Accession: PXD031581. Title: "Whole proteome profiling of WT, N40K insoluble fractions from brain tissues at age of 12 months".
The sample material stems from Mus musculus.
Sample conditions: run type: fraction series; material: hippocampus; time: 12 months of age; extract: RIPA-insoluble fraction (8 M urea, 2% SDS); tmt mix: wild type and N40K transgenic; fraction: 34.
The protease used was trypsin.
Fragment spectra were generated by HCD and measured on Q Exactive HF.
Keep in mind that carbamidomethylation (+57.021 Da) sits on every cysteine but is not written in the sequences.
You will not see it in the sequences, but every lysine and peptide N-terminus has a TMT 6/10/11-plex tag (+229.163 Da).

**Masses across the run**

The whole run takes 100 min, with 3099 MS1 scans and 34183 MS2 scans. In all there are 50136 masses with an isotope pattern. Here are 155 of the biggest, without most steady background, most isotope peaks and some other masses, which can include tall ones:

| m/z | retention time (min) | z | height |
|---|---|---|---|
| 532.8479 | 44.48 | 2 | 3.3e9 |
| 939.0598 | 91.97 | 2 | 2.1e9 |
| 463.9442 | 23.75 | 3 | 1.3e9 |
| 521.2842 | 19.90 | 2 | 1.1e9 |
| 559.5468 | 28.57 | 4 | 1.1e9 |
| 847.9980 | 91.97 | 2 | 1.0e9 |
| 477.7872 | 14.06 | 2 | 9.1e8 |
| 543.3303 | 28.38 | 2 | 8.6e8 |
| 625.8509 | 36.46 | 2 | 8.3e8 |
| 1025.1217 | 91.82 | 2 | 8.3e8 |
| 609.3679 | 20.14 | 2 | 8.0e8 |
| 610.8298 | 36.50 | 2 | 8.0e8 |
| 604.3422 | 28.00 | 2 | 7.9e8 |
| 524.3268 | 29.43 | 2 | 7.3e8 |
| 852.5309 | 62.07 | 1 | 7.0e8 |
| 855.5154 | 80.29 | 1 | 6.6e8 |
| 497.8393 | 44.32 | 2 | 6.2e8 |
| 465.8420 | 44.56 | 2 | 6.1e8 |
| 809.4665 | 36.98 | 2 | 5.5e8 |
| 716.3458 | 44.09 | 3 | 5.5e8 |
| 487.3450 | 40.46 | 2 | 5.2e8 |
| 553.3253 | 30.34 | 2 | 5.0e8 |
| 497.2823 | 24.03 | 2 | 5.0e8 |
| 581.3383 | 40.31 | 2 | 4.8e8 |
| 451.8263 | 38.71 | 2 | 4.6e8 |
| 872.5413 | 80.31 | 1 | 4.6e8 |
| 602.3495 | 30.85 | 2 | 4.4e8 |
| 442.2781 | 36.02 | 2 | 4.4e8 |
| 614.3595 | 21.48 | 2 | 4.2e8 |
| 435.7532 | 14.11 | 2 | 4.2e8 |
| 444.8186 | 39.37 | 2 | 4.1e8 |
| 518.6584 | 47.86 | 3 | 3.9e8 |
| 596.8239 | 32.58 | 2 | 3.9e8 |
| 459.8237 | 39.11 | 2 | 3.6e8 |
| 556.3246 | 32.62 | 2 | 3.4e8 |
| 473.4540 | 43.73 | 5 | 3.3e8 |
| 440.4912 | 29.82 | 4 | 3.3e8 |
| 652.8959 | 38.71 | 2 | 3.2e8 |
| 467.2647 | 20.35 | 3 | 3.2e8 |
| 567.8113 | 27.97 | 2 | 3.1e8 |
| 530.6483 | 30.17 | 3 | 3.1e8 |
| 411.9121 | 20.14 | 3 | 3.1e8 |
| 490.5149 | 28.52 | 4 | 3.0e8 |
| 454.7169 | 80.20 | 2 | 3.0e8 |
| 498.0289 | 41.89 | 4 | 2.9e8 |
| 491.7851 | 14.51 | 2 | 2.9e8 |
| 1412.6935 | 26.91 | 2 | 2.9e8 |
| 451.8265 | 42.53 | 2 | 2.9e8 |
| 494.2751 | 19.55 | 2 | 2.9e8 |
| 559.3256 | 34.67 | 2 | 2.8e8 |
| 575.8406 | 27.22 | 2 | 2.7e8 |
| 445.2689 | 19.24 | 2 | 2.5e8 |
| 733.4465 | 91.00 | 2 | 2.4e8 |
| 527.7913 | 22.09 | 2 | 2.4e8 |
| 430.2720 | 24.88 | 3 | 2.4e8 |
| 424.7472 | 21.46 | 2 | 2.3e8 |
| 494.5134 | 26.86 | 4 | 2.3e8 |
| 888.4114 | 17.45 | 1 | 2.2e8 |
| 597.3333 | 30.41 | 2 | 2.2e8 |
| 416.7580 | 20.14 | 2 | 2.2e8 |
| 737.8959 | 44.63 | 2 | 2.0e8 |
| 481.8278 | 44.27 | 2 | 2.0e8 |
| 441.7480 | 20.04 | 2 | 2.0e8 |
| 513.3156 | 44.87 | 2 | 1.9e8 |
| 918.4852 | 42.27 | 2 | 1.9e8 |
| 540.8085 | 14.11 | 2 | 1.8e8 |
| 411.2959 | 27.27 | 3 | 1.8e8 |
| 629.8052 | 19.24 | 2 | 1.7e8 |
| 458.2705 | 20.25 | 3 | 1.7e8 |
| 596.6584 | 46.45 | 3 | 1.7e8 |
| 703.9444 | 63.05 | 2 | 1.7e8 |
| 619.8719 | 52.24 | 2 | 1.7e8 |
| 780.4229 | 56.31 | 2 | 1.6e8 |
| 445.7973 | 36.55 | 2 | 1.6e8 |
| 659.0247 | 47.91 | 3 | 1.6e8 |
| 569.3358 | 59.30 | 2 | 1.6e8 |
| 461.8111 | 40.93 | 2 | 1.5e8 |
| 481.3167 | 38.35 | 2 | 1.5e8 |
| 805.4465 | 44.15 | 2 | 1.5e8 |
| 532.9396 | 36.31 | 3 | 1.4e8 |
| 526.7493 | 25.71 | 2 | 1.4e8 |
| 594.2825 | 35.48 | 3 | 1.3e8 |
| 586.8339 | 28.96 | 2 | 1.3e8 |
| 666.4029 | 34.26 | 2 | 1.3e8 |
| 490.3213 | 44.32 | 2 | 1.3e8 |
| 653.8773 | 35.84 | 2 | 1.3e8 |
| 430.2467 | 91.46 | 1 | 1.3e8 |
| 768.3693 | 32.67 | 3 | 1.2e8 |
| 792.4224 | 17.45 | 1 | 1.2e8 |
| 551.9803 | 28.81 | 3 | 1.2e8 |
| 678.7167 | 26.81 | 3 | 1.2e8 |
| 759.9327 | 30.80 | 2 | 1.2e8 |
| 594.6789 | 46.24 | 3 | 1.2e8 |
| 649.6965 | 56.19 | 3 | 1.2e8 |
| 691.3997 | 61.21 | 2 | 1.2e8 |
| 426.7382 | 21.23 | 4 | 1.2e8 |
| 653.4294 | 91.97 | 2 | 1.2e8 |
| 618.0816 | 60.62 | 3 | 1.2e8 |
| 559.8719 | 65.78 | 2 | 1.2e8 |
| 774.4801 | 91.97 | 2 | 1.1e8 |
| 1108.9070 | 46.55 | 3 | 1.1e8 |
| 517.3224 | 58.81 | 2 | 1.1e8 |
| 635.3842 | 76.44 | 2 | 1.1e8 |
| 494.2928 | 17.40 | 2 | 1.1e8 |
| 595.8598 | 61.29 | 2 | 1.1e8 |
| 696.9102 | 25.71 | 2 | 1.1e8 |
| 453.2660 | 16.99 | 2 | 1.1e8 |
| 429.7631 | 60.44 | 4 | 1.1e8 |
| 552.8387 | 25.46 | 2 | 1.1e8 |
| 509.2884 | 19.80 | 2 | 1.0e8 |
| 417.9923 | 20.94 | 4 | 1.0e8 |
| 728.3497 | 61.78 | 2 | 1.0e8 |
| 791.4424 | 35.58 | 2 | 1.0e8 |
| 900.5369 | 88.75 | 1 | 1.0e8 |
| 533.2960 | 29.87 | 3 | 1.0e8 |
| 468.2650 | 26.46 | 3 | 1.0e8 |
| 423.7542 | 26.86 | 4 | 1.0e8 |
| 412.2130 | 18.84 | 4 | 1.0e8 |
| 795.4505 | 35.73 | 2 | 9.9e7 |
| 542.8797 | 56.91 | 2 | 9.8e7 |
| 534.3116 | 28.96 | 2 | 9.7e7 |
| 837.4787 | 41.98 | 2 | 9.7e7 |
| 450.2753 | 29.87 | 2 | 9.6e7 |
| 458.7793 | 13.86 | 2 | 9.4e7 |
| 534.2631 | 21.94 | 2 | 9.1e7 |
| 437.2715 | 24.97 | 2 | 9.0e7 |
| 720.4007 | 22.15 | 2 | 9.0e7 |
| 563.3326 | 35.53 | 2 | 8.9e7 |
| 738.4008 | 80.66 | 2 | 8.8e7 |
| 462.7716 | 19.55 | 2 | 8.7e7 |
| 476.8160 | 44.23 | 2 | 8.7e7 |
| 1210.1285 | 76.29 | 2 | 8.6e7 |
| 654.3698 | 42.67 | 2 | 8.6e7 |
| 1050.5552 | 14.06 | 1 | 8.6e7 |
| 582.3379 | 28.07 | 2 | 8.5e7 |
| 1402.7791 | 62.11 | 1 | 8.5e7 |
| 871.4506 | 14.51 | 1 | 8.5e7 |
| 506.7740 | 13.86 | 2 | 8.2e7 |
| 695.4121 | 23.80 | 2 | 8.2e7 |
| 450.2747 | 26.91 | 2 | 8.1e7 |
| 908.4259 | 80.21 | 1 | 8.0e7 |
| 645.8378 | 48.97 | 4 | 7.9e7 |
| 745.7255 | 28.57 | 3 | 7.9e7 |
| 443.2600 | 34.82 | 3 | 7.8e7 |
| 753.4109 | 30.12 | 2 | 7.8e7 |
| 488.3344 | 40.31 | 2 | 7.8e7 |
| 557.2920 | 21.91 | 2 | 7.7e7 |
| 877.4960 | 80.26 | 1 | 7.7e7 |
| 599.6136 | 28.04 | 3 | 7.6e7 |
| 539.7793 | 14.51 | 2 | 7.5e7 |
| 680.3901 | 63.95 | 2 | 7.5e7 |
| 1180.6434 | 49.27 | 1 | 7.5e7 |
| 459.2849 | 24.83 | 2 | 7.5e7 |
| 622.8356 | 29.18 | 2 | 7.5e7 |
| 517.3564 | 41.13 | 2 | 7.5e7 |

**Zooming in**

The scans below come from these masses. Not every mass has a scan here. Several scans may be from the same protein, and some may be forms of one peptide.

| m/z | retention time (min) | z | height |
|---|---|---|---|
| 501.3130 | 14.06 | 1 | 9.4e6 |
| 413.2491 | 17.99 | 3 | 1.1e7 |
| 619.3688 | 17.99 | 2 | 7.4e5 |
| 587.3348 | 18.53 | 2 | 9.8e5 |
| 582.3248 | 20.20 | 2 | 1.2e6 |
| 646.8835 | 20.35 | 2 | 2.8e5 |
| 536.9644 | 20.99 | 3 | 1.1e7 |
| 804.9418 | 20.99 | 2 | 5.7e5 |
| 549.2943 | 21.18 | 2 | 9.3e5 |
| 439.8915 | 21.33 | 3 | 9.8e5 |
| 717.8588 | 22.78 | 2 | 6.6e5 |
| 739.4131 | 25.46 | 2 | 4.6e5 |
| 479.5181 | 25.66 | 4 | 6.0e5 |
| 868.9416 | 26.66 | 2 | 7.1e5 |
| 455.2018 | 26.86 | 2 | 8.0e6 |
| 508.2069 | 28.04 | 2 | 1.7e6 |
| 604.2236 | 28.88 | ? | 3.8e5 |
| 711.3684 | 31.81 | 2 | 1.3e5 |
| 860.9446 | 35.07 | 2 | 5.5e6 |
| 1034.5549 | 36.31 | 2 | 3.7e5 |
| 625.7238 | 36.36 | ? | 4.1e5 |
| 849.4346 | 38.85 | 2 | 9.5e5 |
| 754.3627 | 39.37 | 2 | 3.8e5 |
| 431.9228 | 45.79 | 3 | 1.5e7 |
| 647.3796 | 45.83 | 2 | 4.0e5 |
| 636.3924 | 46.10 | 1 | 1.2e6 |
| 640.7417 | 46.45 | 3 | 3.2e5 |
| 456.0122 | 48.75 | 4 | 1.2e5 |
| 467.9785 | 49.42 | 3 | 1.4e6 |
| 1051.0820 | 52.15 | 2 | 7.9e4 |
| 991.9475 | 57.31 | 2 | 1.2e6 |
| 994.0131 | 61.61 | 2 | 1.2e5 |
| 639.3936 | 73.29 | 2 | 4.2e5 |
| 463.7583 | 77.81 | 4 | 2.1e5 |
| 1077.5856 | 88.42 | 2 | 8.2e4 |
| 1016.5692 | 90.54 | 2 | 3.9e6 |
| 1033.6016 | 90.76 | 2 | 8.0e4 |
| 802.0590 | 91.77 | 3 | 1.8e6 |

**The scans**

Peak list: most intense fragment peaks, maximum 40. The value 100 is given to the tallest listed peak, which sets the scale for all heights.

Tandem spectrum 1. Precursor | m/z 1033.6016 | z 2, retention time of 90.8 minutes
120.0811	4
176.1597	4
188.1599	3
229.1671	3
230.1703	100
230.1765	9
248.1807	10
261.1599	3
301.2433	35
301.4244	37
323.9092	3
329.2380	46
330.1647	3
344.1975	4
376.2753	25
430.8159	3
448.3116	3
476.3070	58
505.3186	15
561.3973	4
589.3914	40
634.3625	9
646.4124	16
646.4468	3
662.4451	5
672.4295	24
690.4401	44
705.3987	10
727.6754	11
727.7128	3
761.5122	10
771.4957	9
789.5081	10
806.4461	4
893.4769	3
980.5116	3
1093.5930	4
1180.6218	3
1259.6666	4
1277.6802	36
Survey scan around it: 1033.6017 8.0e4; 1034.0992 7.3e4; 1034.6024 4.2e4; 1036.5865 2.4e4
Possible identities:
1. VFLTVPSLSSTAEEK 90%
Fragment assignments:
- immonium F, 120.0811
- whole tag, 230.1703
- internal FL, 261.1599
- a1, 301.2433
- b1, 329.2380
- y1, 376.2753
- a2, 448.3116
- b2, 476.3070
- y2, 505.3186
- a3, 561.3973
- b3, 589.3914
- y3, 634.3625
- a4, 662.4451
- b4-H2O, 672.4295
- b4, 690.4401
- y4, 705.3987
- a5, 761.5122
- b5-H2O, 771.4957
- b5, 789.5081
- y5, 806.4461
- y6, 893.4769
- y7, 980.5116
- y8, 1093.5930
- y9, 1180.6218
- y10-H2O, 1259.6666
- y10, 1277.6802

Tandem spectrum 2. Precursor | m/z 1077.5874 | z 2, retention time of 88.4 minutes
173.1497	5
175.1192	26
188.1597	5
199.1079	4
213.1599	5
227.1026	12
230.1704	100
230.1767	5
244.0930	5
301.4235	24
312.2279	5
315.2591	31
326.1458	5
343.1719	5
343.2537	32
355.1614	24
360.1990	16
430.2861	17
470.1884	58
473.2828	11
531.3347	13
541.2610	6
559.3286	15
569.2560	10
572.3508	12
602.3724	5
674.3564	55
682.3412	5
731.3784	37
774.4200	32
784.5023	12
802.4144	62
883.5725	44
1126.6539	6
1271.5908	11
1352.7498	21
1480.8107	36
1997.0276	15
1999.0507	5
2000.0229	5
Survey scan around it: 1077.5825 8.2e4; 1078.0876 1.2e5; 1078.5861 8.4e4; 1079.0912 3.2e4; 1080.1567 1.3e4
Possible identities:
1. LSEN[Deamidated]GAPEQDVLVVIGQR 99%
Fragment assignments:
- y1, 175.1192
- internal PE-CO, 199.1079
- internal VL, 213.1599
- internal PE, 227.1026
- whole tag, 230.1704
- internal QD, 244.0930
- internal VLV, 312.2279
- a1, 315.2591
- y3-NH3, 343.1719
- b1, 343.2537
- internal PEQ, 355.1614
- y3, 360.1990
- b2, 430.2861
- internal PEQD, 470.1884
- y4, 473.2828
- a3, 531.3347
- b3, 559.3286
- internal PEQDV, 569.2560
- y5, 572.3508
- b4, 674.3564
- internal PEQDVL, 682.3412
- b5, 731.3784
- a6, 774.4200
- y7, 784.5023
- b6, 802.4144
- y8, 883.5725
- y10, 1126.6539
- b10, 1271.5908
- y12, 1352.7498
- y14, 1480.8107

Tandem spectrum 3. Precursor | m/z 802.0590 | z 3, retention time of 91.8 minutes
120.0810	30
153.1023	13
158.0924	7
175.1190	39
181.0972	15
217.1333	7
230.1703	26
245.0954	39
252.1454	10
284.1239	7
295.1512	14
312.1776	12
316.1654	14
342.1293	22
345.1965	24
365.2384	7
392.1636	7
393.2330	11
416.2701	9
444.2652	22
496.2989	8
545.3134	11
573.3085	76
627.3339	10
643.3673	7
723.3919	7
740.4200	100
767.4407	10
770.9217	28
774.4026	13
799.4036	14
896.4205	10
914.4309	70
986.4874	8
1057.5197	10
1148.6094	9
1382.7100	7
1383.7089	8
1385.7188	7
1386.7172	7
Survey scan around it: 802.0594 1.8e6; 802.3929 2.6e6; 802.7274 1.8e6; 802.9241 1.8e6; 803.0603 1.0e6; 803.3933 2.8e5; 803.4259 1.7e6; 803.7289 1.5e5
Possible identities:
1. DVEPEDPM[Oxidation]FLMDPFAIHR 95%
Fragment assignments:
- immonium F, 120.0810
- y1-NH3, 158.0924
- y1, 175.1190
- whole tag, 230.1703
- internal PM[Oxidation], 245.0954
- y2-NH3, 295.1512
- y2, 312.1776
- internal PFA, 316.1654
- internal PED, 342.1293
- b1, 345.1965
- internal PM[Oxidation]F, 392.1636
- a2, 416.2701
- b2, 444.2652
- y4, 496.2989
- a3, 545.3134
- b3, 573.3085
- y5, 643.3673
- y6-NH3, 723.3919
- y6, 740.4200
- b5, 799.4036
- b6-H2O, 896.4205
- b6, 914.4309
- y8, 986.4874

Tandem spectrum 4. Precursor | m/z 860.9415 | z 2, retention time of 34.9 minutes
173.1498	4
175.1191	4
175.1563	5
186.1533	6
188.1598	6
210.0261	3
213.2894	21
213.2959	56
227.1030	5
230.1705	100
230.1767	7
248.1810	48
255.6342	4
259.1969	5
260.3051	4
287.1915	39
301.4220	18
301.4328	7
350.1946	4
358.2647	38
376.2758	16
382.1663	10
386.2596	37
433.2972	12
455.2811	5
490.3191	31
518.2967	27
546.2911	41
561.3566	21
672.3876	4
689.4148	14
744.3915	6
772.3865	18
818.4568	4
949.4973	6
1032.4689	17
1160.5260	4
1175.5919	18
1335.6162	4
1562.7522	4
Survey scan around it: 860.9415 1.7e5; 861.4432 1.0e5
Possible identities:
1. GVCPEMEQAGGK 99%
Fragment assignments:
- internal PE, 227.1030
- whole tag, 230.1705
- a1, 259.1969
- b1, 287.1915
- a2, 358.2647
- y1, 376.2758
- b2, 386.2596
- y2, 433.2972
- y3, 490.3191
- a3, 518.2967
- b3, 546.2911
- y4, 561.3566
- y5-NH3, 672.3876
- y5, 689.4148
- a5, 744.3915
- b5, 772.3865
- y6, 818.4568
- y7, 949.4973
- b7, 1032.4689
- b8, 1160.5260
- y9, 1175.5919
- y10, 1335.6162

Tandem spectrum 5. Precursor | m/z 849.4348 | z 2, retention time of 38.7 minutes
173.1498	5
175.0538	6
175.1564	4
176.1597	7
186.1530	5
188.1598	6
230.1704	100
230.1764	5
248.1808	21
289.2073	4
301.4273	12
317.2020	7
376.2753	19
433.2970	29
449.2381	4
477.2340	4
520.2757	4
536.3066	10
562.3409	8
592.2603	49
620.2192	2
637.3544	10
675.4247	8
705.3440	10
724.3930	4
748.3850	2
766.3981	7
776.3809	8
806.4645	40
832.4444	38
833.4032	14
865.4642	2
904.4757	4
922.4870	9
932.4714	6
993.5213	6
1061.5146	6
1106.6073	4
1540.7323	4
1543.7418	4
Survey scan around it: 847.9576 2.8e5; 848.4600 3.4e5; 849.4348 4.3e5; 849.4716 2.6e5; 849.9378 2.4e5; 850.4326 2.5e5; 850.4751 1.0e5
Possible identities:
1. SCDLAGVETCK 99%
Fragment assignments:
- whole tag, 230.1704
- a1, 289.2073
- b1, 317.2020
- y1, 376.2753
- a2, 449.2381
- b2, 477.2340
- y2, 536.3066
- b3, 592.2603
- y3, 637.3544
- b4, 705.3440
- y4-H2O, 748.3850
- y4, 766.3981
- b5, 776.3809
- b6, 833.4032
- y5, 865.4642
- y6-H2O, 904.4757
- y6, 922.4870
- b7, 932.4714
- y7, 993.5213
- b8, 1061.5146
- y8, 1106.6073

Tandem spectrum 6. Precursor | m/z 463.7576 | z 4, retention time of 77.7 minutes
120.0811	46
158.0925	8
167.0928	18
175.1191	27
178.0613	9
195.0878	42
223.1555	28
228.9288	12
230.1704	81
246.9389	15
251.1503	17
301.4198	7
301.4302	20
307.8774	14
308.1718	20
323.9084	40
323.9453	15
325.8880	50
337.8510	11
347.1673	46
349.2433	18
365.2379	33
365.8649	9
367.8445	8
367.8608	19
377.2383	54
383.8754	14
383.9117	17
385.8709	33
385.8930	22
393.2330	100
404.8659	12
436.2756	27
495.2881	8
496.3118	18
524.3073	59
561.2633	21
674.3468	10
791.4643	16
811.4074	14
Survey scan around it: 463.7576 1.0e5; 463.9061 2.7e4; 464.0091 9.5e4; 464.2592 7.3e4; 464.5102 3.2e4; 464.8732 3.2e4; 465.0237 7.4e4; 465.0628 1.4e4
Possible identities:
1. FFPLGHIHIVDGDR 99%
Fragment assignments:
- immonium F, 120.0811
- y1-NH3, 158.0925
- y1, 175.1191
- whole tag, 230.1704
- internal LGH, 308.1718
- y3, 347.1673
- a1, 349.2433
- b1, 377.2383
- a2, 496.3118
- b2, 524.3073
- y5, 561.2633
- y6, 674.3468
- b5, 791.4643
- y7, 811.4074

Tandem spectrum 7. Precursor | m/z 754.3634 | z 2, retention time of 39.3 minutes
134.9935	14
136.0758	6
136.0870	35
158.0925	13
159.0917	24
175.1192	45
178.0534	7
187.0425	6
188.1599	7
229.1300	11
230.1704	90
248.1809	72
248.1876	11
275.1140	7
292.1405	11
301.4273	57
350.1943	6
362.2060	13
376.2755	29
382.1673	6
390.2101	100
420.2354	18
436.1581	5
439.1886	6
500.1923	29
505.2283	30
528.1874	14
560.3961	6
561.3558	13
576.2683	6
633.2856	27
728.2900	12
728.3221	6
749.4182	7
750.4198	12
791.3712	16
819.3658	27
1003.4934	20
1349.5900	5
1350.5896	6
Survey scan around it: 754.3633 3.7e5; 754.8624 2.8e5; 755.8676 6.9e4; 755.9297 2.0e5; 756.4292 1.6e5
Possible identities:
1. CDAGWLADGSAR 99%
Fragment assignments:
- y1-NH3, 158.0925
- immonium W, 159.0917
- y1, 175.1192
- y2-NH3, 229.1300
- whole tag, 230.1704
- a1, 362.2060
- y4, 390.2101
- b2, 505.2283
- b3, 576.2683
- b4, 633.2856
- a5, 791.3712
- b5, 819.3658
- b7, 1003.4934

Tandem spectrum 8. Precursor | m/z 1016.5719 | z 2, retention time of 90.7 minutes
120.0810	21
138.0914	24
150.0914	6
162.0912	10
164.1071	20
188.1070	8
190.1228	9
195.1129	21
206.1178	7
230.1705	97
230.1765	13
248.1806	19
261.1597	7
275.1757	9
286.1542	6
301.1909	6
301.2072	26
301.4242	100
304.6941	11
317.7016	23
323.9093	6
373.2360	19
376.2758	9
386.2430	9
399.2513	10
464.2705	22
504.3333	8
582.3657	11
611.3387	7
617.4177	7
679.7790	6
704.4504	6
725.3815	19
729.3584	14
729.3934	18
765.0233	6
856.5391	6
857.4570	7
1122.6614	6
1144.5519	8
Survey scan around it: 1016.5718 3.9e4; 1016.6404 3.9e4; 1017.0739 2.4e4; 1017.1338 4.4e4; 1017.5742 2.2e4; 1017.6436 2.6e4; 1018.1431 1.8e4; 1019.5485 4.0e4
Possible identities:
1. AYFNGQSFIASIQK 99%
Fragment assignments:
- immonium F, 120.0810
- whole tag, 230.1705
- b1, 301.2072
- y1, 376.2758
- b2, 464.2705
- y2, 504.3333
- b3, 611.3387
- y3, 617.4177
- y4, 704.4504
- b4, 725.3815
- y13-H2O^2, 857.4570
- y8, 1122.6614
- b8, 1144.5519

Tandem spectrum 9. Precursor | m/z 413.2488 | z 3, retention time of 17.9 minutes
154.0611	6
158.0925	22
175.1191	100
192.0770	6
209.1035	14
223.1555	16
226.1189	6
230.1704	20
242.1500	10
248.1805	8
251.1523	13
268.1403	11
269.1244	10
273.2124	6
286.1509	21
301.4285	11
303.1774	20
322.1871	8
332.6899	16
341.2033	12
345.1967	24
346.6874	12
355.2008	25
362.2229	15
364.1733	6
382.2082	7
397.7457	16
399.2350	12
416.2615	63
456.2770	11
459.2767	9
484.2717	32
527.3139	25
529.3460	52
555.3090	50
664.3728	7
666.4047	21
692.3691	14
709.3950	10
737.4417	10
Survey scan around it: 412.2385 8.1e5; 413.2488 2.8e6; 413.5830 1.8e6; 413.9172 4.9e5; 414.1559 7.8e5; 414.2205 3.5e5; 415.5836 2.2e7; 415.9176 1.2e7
Possible identities:
1. DRAHILQR 99%
Fragment assignments:
- y1-NH3, 158.0925
- y1, 175.1191
- internal AH, 209.1035
- whole tag, 230.1704
- b2-H2O^2, 242.1500
- b2^2, 251.1523
- y2-NH3, 286.1509
- y2, 303.1774
- internal AHI, 322.1871
- b1, 345.1967
- b4-NH3^2, 346.6874
- b4^2, 355.2008
- y3-NH3, 399.2350
- y3, 416.2615
- b6-H2O^2, 459.2767
- b2-NH3, 484.2717
- y4, 529.3460
- b3-NH3, 555.3090
- y5, 666.4047
- b4-NH3, 692.3691
- b4, 709.3950
- y6, 737.4417

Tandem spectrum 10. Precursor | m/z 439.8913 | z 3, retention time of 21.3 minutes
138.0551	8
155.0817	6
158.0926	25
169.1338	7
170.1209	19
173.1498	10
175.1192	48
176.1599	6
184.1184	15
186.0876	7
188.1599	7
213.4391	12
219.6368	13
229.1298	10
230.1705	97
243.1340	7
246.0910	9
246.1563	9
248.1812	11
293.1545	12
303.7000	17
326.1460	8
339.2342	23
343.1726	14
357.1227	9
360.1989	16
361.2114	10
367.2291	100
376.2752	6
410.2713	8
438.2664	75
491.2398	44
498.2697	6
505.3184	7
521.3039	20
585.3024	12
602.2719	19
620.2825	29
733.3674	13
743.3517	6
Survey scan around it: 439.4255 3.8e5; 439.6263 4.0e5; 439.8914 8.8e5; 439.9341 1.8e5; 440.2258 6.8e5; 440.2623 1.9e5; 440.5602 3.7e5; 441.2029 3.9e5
Possible identities:
1. HAM[Oxidation]LEMNAR 99%
Fragment assignments:
- y1-NH3, 158.0926
- y1, 175.1192
- b1^2, 184.1184
- internal NA, 186.0876
- b2^2, 219.6368
- y2-NH3, 229.1298
- whole tag, 230.1705
- internal LE, 243.1340
- internal MN, 246.0910
- y2, 246.1563
- b3^2, 293.1545
- a1, 339.2342
- y3-NH3, 343.1726
- y3, 360.1989
- b1, 367.2291
- a2, 410.2713
- b2, 438.2664
- y4, 491.2398
- b3-CH4SO, 521.3039
- b3, 585.3024
- y5-H2O, 602.2719
- y5, 620.2825
- y6, 733.3674

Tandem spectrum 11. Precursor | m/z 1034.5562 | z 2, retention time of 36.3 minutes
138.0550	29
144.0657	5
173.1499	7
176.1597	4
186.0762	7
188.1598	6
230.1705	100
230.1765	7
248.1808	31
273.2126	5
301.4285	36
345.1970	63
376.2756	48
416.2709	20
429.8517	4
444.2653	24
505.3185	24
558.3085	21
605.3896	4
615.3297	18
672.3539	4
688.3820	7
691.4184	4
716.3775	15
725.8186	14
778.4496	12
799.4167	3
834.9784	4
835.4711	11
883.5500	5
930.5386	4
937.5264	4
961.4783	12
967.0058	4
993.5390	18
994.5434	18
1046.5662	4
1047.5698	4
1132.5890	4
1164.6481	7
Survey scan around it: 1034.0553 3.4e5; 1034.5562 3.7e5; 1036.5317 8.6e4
Possible identities:
1. DVNGTTSGIGTGSSVEK with an M+1 precursor 99%
Fragment assignments:
- whole tag, 230.1705
- b1, 345.1970
- y1, 376.2756
- a2, 416.2709
- b2, 444.2653
- y2, 505.3185
- b3, 558.3085
- b4, 615.3297
- a5, 688.3820
- y4, 691.4184
- b5, 716.3775
- y5, 778.4496
- b6-H2O, 799.4167
- y6, 835.4711
- b8, 961.4783
- y8, 993.5390
- y8 13C, 994.5434

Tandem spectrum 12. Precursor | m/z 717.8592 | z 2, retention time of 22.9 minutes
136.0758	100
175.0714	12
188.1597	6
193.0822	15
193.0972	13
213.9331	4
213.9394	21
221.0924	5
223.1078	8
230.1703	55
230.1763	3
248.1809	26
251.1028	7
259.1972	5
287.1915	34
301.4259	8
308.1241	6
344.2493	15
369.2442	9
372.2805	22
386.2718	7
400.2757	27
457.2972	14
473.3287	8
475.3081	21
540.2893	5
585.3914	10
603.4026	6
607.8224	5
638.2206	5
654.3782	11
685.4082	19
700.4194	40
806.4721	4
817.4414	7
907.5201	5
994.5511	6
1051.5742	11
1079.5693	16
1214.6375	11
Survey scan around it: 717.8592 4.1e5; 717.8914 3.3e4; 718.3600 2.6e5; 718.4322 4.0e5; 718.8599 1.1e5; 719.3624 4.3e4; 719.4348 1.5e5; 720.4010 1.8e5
Possible identities:
1. RPSTYTSGYSS 90%
Fragment assignments:
- immonium Y, 136.0758
- y2-H2O, 175.0714
- y2, 193.0822
- whole tag, 230.1703
- internal SGY, 308.1241
- b1, 386.2718
- b8^2, 540.2893
- b4-NH3, 654.3782
- b5-NH3, 817.4414
- a8, 1051.5742
- b8, 1079.5693

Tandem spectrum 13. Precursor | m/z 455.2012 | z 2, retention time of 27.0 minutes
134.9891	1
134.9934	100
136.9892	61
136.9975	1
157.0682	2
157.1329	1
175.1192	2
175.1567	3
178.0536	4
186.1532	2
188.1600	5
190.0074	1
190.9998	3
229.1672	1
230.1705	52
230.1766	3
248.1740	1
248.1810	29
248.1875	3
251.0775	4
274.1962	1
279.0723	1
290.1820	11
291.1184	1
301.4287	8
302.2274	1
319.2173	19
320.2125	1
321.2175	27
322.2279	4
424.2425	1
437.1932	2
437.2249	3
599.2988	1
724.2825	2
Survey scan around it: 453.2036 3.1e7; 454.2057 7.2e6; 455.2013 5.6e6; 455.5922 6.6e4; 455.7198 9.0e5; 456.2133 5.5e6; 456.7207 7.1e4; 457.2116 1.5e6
Possible identities: unassigned

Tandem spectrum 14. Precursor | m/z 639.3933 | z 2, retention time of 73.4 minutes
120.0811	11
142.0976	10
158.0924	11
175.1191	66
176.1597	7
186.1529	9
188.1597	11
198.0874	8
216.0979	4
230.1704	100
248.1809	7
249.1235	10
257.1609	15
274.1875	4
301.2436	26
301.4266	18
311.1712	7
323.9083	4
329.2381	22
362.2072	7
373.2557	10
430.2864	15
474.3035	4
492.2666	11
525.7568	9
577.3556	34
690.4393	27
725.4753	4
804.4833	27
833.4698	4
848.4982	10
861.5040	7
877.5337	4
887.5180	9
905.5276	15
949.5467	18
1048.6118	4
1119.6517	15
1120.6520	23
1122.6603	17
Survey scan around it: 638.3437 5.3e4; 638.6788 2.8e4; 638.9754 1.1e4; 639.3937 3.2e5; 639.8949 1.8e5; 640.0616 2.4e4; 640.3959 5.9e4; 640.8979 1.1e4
Possible identities:
1. VTFLNTVVR 99%
Fragment assignments:
- immonium F, 120.0811
- y1-NH3, 158.0924
- y1, 175.1191
- internal NT-H2O, 198.0874
- internal NT, 216.0979
- whole tag, 230.1704
- internal TF, 249.1235
- y2-NH3, 257.1609
- y2, 274.1875
- a1, 301.2436
- b1, 329.2381
- internal TFL, 362.2072
- y3, 373.2557
- b2, 430.2864
- y4, 474.3035
- b3, 577.3556
- b4, 690.4393
- b5, 804.4833
- y7, 848.4982
- a6, 877.5337
- b6-H2O, 887.5180
- b6, 905.5276
- y8, 949.5467

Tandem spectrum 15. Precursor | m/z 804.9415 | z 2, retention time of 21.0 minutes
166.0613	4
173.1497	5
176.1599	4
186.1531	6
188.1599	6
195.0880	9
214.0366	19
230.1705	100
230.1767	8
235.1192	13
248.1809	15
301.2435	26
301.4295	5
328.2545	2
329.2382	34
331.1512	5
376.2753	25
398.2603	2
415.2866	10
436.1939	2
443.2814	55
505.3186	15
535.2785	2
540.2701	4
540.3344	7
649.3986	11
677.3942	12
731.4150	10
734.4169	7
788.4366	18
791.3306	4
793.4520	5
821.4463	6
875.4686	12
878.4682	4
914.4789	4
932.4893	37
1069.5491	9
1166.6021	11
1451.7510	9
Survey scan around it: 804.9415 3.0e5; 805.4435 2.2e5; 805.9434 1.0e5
Possible identities:
1. VNPHGSGPEEK 99%
Fragment assignments:
- internal HG, 195.0880
- whole tag, 230.1705
- internal PH, 235.1192
- a1, 301.2435
- b1, 329.2382
- y1, 376.2753
- a2, 415.2866
- internal PHGSG, 436.1939
- b2, 443.2814
- y2, 505.3186
- y8^2, 535.2785
- b3, 540.3344
- a4, 649.3986
- b4, 677.3942
- y4, 731.4150
- b5, 734.4169
- y5, 788.4366
- a6, 793.4520
- b6, 821.4463
- y6, 875.4686
- b7, 878.4682
- y7-H2O, 914.4789
- y7, 932.4893
- y8, 1069.5491
- y9, 1166.6021

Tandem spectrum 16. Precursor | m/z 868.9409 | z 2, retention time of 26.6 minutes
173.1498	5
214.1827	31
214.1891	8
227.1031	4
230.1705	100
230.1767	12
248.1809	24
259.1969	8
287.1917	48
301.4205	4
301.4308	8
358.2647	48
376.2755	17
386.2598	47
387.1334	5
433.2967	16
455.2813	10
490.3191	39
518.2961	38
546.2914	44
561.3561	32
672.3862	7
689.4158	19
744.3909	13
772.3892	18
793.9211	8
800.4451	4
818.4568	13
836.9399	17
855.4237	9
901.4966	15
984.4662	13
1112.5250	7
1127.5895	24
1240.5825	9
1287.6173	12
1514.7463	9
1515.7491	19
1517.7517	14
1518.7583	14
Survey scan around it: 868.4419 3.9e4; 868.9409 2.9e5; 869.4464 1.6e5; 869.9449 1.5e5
Compared with scan 4, this peptide measures about 16.00 Da heavier. Recurring here: that scan's b3, b5, y1, y2, y3, y4, y5 and y6.
Possible identities:
1. GVCPEM[Oxidation]EQAGGK 99%
Fragment assignments:
- internal PE, 227.1031
- whole tag, 230.1705
- a1, 259.1969
- b1, 287.1917
- a2, 358.2647
- y1, 376.2755
- b2, 386.2598
- internal CPE, 387.1334
- y2, 433.2967
- y3, 490.3191
- a3, 518.2961
- b3, 546.2914
- y4, 561.3561
- y5-NH3, 672.3862
- y5, 689.4158
- a5, 744.3909
- b5, 772.3892
- y6-H2O, 800.4451
- y6, 818.4568
- parent-CH4SO^2, 836.9399
- b6-CH4SO, 855.4237
- y7-CH4SO, 901.4966
- b7-CH4SO, 984.4662
- b8-CH4SO, 1112.5250
- y9-CH4SO, 1127.5895
- b10-CH4SO, 1240.5825
- y10-CH4SO, 1287.6173

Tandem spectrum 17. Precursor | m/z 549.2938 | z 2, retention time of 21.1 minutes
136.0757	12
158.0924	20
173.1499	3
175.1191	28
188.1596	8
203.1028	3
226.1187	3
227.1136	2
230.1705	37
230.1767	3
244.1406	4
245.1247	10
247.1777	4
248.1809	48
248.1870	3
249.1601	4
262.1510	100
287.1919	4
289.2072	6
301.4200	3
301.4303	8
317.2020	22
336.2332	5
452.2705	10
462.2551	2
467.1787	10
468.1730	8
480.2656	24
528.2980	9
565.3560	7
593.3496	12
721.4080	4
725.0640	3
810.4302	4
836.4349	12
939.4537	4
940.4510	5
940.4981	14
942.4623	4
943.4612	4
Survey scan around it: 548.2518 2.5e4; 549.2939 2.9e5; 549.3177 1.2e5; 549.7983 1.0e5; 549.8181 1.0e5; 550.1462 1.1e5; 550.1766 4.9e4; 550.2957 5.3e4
Possible identities:
1. SYIQDSR 60%
2. SYLQDSR 40%
The sequence fits with Ile and with Leu.
Fragment assignments, taking the likeliest candidate:
- immonium Y, 136.0757
- y1-NH3, 158.0924
- y1, 175.1191
- whole tag, 230.1705
- y2-H2O, 244.1406
- y2-NH3, 245.1247
- y2, 262.1510
- a1, 289.2072
- b1, 317.2020
- a2, 452.2705
- b2-H2O, 462.2551
- b2, 480.2656
- a3, 565.3560
- b3, 593.3496
- b4, 721.4080
- b5, 836.4349

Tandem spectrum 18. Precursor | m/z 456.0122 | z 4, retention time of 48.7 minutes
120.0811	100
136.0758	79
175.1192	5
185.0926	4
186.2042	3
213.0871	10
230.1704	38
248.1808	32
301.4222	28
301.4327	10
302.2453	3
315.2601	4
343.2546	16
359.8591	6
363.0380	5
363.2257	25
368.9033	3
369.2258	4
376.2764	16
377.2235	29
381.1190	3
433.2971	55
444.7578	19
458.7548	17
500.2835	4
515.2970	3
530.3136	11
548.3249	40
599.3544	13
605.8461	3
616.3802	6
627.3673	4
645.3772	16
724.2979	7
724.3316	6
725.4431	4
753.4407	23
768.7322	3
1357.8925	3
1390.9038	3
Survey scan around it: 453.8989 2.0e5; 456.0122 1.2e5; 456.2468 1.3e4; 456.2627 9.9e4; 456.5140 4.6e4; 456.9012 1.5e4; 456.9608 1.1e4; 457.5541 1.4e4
Possible identities:
1. RMVHYLFPDGK 99%
Fragment assignments:
- immonium F, 120.0811
- immonium Y, 136.0758
- internal PD-CO, 185.0926
- internal PD, 213.0871
- whole tag, 230.1704
- y1, 376.2764
- b4^2, 377.2235
- y2, 433.2971
- y6-NH3^2, 444.7578
- b5^2, 458.7548
- b2-NH3, 500.2835
- b6^2, 515.2970
- y3-H2O, 530.3136
- y3, 548.3249
- b3-NH3, 599.3544
- b3, 616.3802
- y4-H2O, 627.3673
- y4, 645.3772
- a4, 725.4431
- b4, 753.4407

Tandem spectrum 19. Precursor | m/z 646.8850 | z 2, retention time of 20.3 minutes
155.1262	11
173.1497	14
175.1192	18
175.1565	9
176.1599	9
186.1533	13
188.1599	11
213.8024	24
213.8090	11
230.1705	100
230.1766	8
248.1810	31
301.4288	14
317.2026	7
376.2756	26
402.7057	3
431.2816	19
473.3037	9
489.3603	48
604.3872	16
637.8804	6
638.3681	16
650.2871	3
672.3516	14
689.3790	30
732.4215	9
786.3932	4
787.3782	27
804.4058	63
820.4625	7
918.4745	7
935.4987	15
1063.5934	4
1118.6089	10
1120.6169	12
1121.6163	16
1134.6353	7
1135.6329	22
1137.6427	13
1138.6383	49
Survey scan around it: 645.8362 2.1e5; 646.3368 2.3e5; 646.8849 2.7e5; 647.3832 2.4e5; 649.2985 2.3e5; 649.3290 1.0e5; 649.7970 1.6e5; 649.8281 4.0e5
Possible identities:
1. SRTDDLK 80%
Fragment assignments:
- whole tag, 230.1705
- b1, 317.2026
- y1, 376.2756
- b5^2, 402.7057
- b2, 473.3037
- y2, 489.3603
- y3, 604.3872
- parent-H2O^2, 637.8804
- parent-NH3^2, 638.3681
- b4-NH3, 672.3516
- b4, 689.3790
- b5-H2O, 786.3932
- b5-NH3, 787.3782
- b5, 804.4058
- y5, 820.4625

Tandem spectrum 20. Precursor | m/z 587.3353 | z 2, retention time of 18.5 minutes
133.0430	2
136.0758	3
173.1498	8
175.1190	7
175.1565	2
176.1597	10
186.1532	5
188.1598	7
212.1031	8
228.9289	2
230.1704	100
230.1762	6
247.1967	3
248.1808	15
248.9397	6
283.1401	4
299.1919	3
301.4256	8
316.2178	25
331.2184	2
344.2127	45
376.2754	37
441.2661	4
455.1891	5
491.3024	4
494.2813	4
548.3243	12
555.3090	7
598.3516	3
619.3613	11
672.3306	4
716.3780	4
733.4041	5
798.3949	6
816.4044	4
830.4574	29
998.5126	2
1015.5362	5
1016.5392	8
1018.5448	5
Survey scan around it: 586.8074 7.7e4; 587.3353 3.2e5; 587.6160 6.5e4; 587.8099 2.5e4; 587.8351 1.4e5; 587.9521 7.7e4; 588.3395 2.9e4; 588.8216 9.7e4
Possible identities:
1. NPNAGDK 99%
Fragment assignments:
- internal PN, 212.1031
- whole tag, 230.1704
- internal PNA, 283.1401
- a1, 316.2178
- b1, 344.2127
- y1, 376.2754
- b2, 441.2661
- internal PNAGD, 455.1891
- y2, 491.3024
- y3, 548.3243
- b3, 555.3090
- y4, 619.3613
- y5-NH3, 716.3780
- y5, 733.4041
- b6, 798.3949
- y6, 830.4574

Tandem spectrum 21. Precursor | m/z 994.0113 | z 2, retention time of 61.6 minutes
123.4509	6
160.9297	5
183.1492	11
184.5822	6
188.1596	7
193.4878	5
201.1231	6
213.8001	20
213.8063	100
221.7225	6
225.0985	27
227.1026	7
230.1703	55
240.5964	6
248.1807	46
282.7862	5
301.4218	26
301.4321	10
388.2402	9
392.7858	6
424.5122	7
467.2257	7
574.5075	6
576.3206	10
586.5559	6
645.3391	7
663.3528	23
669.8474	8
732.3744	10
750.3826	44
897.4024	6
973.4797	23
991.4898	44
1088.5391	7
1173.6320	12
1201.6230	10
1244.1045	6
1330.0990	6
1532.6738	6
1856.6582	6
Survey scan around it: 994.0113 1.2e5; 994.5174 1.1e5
Possible identities:
1. SATSSSPGSPIHSLETSL 45%
2. SATSSSPGSPLHSLETSL 45%
The sequence fits with Ile and with Leu.
Fragment assignments, taking the likeliest candidate:
- y2-H2O, 201.1231
- whole tag, 230.1703
- b2, 388.2402
- internal HSLE, 467.2257
- b4, 576.3206
- b5-H2O, 645.3391
- b5, 663.3528
- b12^2, 669.8474
- b6-H2O, 732.3744
- b6, 750.3826
- b9-H2O, 973.4797
- b9, 991.4898
- b10, 1088.5391
- a11, 1173.6320
- b11, 1201.6230

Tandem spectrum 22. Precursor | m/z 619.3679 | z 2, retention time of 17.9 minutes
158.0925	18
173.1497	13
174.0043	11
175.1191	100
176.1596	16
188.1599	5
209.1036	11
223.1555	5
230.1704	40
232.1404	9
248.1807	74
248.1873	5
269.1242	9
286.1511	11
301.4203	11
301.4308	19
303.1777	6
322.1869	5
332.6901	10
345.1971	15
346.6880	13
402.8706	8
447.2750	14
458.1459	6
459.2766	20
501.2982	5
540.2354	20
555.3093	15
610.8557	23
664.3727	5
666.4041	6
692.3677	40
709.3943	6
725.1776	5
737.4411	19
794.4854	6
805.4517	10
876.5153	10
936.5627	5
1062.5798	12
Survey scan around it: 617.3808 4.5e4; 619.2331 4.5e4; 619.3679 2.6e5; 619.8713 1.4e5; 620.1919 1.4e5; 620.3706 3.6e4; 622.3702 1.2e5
The same neutral mass as scan 9, in a different charge state and at about the same time. Recurring here: scan 9's b1, b4, y1, y2, y5 and y6.
Possible identities:
1. DRAHILQR 90%
Fragment assignments:
- y1-NH3, 158.0925
- y1, 175.1191
- internal AH, 209.1036
- whole tag, 230.1704
- y2-NH3, 286.1511
- y2, 303.1777
- internal AHI, 322.1869
- b1, 345.1971
- b4-NH3^2, 346.6880
- y7^2, 447.2750
- b6-H2O^2, 459.2766
- b2, 501.2982
- b3-NH3, 555.3093
- parent-NH3^2, 610.8557
- y5, 666.4041
- b4-NH3, 692.3677
- b4, 709.3943
- y6, 737.4411
- b5-NH3, 805.4517
- y7-NH3, 876.5153

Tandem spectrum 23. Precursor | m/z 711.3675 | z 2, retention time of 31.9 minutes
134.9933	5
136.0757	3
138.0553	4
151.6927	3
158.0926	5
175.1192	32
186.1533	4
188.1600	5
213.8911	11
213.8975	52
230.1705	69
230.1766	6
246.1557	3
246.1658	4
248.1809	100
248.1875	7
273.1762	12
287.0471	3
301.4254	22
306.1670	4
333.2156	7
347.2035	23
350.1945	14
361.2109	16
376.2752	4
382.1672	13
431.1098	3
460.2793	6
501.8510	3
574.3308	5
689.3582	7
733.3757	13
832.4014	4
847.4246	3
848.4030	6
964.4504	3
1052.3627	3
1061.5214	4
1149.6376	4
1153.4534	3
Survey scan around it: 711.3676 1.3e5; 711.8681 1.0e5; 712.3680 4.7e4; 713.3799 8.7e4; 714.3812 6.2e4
Possible identities:
1. MVTGDN[Deamidated]INTAR 95%
Fragment assignments:
- y1-NH3, 158.0926
- y1, 175.1192
- whole tag, 230.1705
- y2, 246.1557
- a1, 333.2156
- y3, 347.2035
- b1, 361.2109
- b2, 460.2793
- y5, 574.3308
- y6, 689.3582
- b5, 733.3757
- b6, 848.4030
- y10, 1061.5214

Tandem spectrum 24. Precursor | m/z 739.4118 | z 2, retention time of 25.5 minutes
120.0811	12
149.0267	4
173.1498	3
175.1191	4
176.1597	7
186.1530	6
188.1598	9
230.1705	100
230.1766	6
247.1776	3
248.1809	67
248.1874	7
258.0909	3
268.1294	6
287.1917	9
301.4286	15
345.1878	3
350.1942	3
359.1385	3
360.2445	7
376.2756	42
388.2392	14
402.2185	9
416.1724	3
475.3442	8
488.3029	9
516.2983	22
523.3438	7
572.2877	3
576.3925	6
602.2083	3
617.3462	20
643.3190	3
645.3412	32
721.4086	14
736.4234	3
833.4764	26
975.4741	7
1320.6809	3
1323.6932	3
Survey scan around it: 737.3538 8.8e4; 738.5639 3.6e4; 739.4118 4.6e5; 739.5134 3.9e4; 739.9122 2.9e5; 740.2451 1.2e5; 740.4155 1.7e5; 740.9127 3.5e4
Possible identities:
1. GTQEPCTVK 99%
Fragment assignments:
- whole tag, 230.1705
- b1, 287.1917
- internal PCT, 359.1385
- a2, 360.2445
- y1, 376.2756
- b2, 388.2392
- y2, 475.3442
- a3, 488.3029
- b3, 516.2983
- y3, 576.3925
- a4, 617.3462
- b4, 645.3412
- y4, 736.4234
- y5, 833.4764

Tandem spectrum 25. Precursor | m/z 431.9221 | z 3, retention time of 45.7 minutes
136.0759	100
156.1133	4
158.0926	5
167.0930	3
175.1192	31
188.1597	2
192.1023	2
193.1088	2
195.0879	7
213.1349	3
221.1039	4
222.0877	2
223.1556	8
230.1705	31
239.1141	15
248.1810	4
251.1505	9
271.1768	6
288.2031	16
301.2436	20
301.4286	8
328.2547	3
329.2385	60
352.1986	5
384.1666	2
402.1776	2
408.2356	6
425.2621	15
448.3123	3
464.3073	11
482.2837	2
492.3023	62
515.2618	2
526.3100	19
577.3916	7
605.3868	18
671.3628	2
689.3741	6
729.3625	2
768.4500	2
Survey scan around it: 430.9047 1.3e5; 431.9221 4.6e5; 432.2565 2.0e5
Possible identities:
1. VYLYTHLR 99%
Fragment assignments:
- immonium Y, 136.0759
- y1-NH3, 158.0926
- y1, 175.1192
- y3^2, 213.1349
- internal TH-H2O, 221.1039
- internal HL-CO, 223.1556
- whole tag, 230.1705
- internal TH, 239.1141
- internal HL, 251.1505
- y2-NH3, 271.1768
- y2, 288.2031
- a1, 301.2436
- b1, 329.2385
- internal THL, 352.1986
- internal YTH-H2O, 384.1666
- internal YTH, 402.1776
- y3-NH3, 408.2356
- y3, 425.2621
- a2, 464.3073
- b2, 492.3023
- internal LYTH, 515.2618
- y4, 526.3100
- a3, 577.3916
- b3, 605.3868
- y5-H2O, 671.3628
- y5, 689.3741
- b4, 768.4500

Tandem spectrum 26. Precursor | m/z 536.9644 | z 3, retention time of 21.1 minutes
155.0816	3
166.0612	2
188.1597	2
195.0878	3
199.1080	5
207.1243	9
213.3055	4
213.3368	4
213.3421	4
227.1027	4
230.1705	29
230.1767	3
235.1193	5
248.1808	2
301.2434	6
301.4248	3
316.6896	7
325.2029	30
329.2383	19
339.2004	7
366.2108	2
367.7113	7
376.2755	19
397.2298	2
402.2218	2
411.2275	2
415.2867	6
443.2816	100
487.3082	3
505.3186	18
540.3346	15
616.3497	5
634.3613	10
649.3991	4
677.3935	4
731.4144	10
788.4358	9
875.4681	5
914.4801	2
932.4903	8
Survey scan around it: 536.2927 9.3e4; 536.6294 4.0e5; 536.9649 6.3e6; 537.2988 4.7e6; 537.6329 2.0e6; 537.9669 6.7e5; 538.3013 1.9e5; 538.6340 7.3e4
Same neutral mass as scan 15, in a different charge state and at about the same time. Recurring here: that scan's b3, b4, y1, y2, y4, y5, y6 and y7.
Possible identities:
1. VNPHGSGPEEK 99%
Fragment assignments:
- internal GP, 155.0816
- internal HG, 195.0878
- internal PE-CO, 199.1080
- internal PH-CO, 207.1243
- internal PE, 227.1027
- whole tag, 230.1705
- internal PH, 235.1193
- a1, 301.2434
- b1, 329.2383
- b4^2, 339.2004
- y4^2, 366.2108
- b5^2, 367.7113
- y1, 376.2755
- b6-H2O^2, 402.2218
- b6^2, 411.2275
- a2, 415.2867
- b2, 443.2816
- y2-H2O, 487.3082
- y2, 505.3186
- b3, 540.3346
- y3-H2O, 616.3497
- y3, 634.3613
- a4, 649.3991
- b4, 677.3935
- y4, 731.4144
- y5, 788.4358
- y6, 875.4681
- y7-H2O, 914.4801
- y7, 932.4903

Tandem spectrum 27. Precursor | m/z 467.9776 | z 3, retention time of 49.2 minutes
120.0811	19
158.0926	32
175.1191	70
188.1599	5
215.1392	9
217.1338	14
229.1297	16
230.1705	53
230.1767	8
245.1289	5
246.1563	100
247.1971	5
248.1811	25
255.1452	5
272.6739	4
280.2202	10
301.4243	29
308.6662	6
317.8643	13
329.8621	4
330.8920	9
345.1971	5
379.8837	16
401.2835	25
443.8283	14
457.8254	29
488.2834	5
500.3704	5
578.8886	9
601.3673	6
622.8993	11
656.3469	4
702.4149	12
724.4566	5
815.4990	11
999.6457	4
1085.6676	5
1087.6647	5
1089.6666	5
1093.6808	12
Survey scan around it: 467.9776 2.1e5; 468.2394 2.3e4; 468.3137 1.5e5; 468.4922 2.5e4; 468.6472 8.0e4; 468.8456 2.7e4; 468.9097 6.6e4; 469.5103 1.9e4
Possible identities:
1. KLTLLEAR 99%
Fragment assignments:
- y1-NH3, 158.0926
- y1, 175.1191
- internal LT, 215.1392
- y2-NH3, 229.1297
- whole tag, 230.1705
- y2, 246.1563
- b3^2, 401.2835
- b4^2, 457.8254
- y4, 488.2834
- b6^2, 578.8886
- y5, 601.3673
- y6, 702.4149
- y7, 815.4990

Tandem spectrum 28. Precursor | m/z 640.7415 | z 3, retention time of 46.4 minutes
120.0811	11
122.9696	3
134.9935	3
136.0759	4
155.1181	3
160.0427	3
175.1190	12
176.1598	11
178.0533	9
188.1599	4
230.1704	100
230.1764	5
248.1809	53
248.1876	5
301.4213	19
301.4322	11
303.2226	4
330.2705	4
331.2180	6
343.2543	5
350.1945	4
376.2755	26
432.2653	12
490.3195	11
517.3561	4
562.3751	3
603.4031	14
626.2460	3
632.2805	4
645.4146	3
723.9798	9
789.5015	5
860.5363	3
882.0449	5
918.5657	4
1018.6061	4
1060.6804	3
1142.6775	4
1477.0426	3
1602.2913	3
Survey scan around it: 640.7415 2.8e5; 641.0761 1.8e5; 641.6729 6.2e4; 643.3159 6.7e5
Possible identities:
1. TTIKTGASVLNK 99%
Fragment assignments:
- whole tag, 230.1704
- a1, 303.2226
- b1, 331.2180
- y1, 376.2755
- b2, 432.2653
- y2, 490.3195
- a3, 517.3561
- y3, 603.4031
- y5, 789.5015
- y6, 860.5363
- y8, 1018.6061
- b6, 1060.6804

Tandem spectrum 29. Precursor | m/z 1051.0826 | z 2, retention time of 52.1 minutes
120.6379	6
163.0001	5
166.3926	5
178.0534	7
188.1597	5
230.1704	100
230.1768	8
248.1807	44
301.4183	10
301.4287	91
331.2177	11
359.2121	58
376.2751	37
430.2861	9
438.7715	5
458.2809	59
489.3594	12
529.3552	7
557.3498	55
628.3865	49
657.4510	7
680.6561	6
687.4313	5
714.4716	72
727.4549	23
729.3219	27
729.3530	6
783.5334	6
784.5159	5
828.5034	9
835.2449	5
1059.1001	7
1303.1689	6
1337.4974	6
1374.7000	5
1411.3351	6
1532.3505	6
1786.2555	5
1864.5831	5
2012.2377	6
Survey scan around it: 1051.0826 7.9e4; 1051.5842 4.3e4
Possible identities:
1. Q[Deamidated]VVAVTGDGTNDGPALK 99%
Fragment assignments:
- whole tag, 230.1704
- a1, 331.2177
- b1, 359.2121
- y1, 376.2751
- a2, 430.2861
- b2, 458.2809
- y2, 489.3594
- a3, 529.3552
- b3, 557.3498
- b4, 628.3865
- y4, 657.4510
- y5, 714.4716
- b5, 727.4549
- b6, 828.5034
- y12, 1374.7000

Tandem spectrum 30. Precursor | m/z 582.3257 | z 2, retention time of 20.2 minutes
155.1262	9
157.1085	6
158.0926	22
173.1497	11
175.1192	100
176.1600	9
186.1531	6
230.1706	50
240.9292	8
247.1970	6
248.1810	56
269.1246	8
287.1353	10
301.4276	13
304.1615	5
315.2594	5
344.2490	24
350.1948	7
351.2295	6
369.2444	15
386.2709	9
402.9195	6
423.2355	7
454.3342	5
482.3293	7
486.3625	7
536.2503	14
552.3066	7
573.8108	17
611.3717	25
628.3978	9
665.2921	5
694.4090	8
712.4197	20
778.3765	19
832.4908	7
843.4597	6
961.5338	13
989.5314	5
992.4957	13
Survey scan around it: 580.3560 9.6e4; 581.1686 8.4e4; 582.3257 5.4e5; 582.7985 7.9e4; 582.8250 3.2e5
Possible identities:
1. RLETMER 99%
Fragment assignments:
- y1-H2O, 157.1085
- y1-NH3, 158.0926
- y1, 175.1192
- whole tag, 230.1706
- y2-NH3, 287.1353
- y2, 304.1615
- b1, 386.2709
- b2-NH3, 482.3293
- y4, 536.2503
- parent-NH3^2, 573.8108
- b3-NH3, 611.3717
- b3, 628.3978
- y5, 665.2921
- b4-NH3, 712.4197
- y6, 778.3765
- b5-NH3, 843.4597
- a6, 961.5338
- b6, 989.5314

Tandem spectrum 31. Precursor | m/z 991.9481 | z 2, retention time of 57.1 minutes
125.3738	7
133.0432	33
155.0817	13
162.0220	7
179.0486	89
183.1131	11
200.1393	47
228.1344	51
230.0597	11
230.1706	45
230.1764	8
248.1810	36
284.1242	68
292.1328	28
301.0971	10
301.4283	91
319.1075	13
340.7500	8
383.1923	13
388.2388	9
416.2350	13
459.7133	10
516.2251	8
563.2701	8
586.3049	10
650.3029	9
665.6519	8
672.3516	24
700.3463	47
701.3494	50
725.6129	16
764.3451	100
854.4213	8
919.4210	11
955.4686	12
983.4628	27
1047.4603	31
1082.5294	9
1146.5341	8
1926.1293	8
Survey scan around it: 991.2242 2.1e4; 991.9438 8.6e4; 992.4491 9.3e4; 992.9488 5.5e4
Possible identities: unassigned

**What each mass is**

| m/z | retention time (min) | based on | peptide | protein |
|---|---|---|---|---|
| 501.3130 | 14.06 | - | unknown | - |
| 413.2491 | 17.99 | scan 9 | DRAHILQR | Mlf2 |
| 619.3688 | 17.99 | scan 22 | DRAHILQR | Mlf2 |
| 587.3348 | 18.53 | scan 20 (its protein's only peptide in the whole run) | NPNAGDK | Dnaja2 (rests on one peptide) |
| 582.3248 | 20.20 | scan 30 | RLETMER | Cit |
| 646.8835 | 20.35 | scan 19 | SRTDDLK (uncertain) | Cit, if the peptide is right |
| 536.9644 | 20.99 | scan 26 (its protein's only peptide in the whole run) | VNPHGSGPEEK | Gpc1 (rests on one peptide) |
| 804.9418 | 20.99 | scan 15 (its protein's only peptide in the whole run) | VNPHGSGPEEK | Gpc1 (rests on one peptide) |
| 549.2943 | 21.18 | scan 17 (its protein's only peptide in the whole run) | SYIQDSR (I or L uncertain) | Scn1a (or a close relative) (rests on one peptide) |
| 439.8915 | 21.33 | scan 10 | HAM[Oxidation]LEMNAR | Cit |
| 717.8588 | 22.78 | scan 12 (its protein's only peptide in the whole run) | RPSTYTSGYSS | Disp2 (rests on one peptide) |
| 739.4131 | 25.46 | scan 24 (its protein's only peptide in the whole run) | GTQEPCTVK | Naprt (rests on one peptide) |
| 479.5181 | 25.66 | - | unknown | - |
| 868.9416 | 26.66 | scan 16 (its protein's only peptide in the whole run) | GVCPEM[Oxidation]EQAGGK | Grm7 (rests on one peptide) |
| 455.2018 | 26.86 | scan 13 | unknown | - |
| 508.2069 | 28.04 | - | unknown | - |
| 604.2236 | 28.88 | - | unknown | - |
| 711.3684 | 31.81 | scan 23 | MVTGDN[Deamidated]INTAR | Atp2b1 (or a close relative) |
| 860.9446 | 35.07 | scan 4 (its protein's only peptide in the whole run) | GVCPEMEQAGGK | Grm7 (rests on one peptide) |
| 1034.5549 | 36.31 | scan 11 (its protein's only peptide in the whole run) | DVNGTTSGIGTGSSVEK with an M+1 precursor | Scn1a (rests on one peptide) |
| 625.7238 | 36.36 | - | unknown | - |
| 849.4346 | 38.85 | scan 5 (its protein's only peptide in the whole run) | SCDLAGVETCK | Lcmt1 (rests on one peptide) |
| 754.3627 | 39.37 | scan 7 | CDAGWLADGSAR | Hapln3 |
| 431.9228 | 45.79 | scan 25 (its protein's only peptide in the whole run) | VYLYTHLR | Kiaa0513 (rests on one peptide) |
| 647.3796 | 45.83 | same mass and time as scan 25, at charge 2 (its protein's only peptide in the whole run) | VYLYTHLR | Kiaa0513 (rests on one peptide) |
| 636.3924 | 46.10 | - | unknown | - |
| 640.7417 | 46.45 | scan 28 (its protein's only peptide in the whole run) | TTIKTGASVLNK | Ddx1 (rests on one peptide) |
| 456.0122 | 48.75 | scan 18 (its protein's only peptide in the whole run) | RMVHYLFPDGK | Dpcd (rests on one peptide) |
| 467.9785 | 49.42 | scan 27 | KLTLLEAR | Hapln3 |
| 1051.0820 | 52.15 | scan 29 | Q[Deamidated]VVAVTGDGTNDGPALK | Atp2b1 (or a close relative) |
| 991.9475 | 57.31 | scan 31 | unknown | - |
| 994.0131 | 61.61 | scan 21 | SATSSSPGSPIHSLETSL (I or L uncertain) | Atp2b1 (or a close relative) |
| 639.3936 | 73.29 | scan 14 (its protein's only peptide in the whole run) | VTFLNTVVR | Atg2a (rests on one peptide) |
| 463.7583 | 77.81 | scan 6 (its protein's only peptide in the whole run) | FFPLGHIHIVDGDR | Hs3st1 (rests on one peptide) |
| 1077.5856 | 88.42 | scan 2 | LSEN[Deamidated]GAPEQDVLVVIGQR | Hapln3 |
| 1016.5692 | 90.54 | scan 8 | AYFNGQSFIASIQK | Lama4 |
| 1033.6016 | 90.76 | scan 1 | VFLTVPSLSSTAEEK | Lama4 |
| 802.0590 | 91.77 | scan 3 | DVEPEDPM[Oxidation]FLMDPFAIHR | Mlf2 |

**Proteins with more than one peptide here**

- Scans 1 and 8: 2 peptides of Laminin subunit alpha-4 (Lama4, P97927). These scans cover residues 940-954 and 1232-1245 of its 1816 residues.
- Scans 2, 7 and 27: 3 peptides of Hyaluronan and proteoglycan link protein 3 (Hapln3, Q80WM5). These scans cover residues 91-108, 276-283 and 311-322 of its 359 residues.
- Scans 3, 9 and 22: 2 peptides of Myeloid leukemia factor 2 (Mlf2, Q99KX1). These scans cover residues 7-24 and 158-165 of its 247 residues.
- Scans 10 and 30: 2 peptides of Citron Rho-interacting kinase (Cit, P49025). These scans cover residues 705-711 and 1169-1177 of its 2055 residues. Scan 19 may belong here too.
- Scans 11 and 17: 2 peptides of Sodium channel protein type 1 subunit alpha (Scn1a, A2APX8). These scans cover residues 316-322 and 1078-1094 of its 2009 residues. 1 of the peptides could also come from a close relative.
- Scans 21, 23 and 29: 3 peptides of Plasma membrane calcium-transporting ATPase 1 (Atp2b1, G5E829). These scans cover residues 706-716, 790-806 and 1203-1220 of its 1220 residues. Each could also come from a close relative.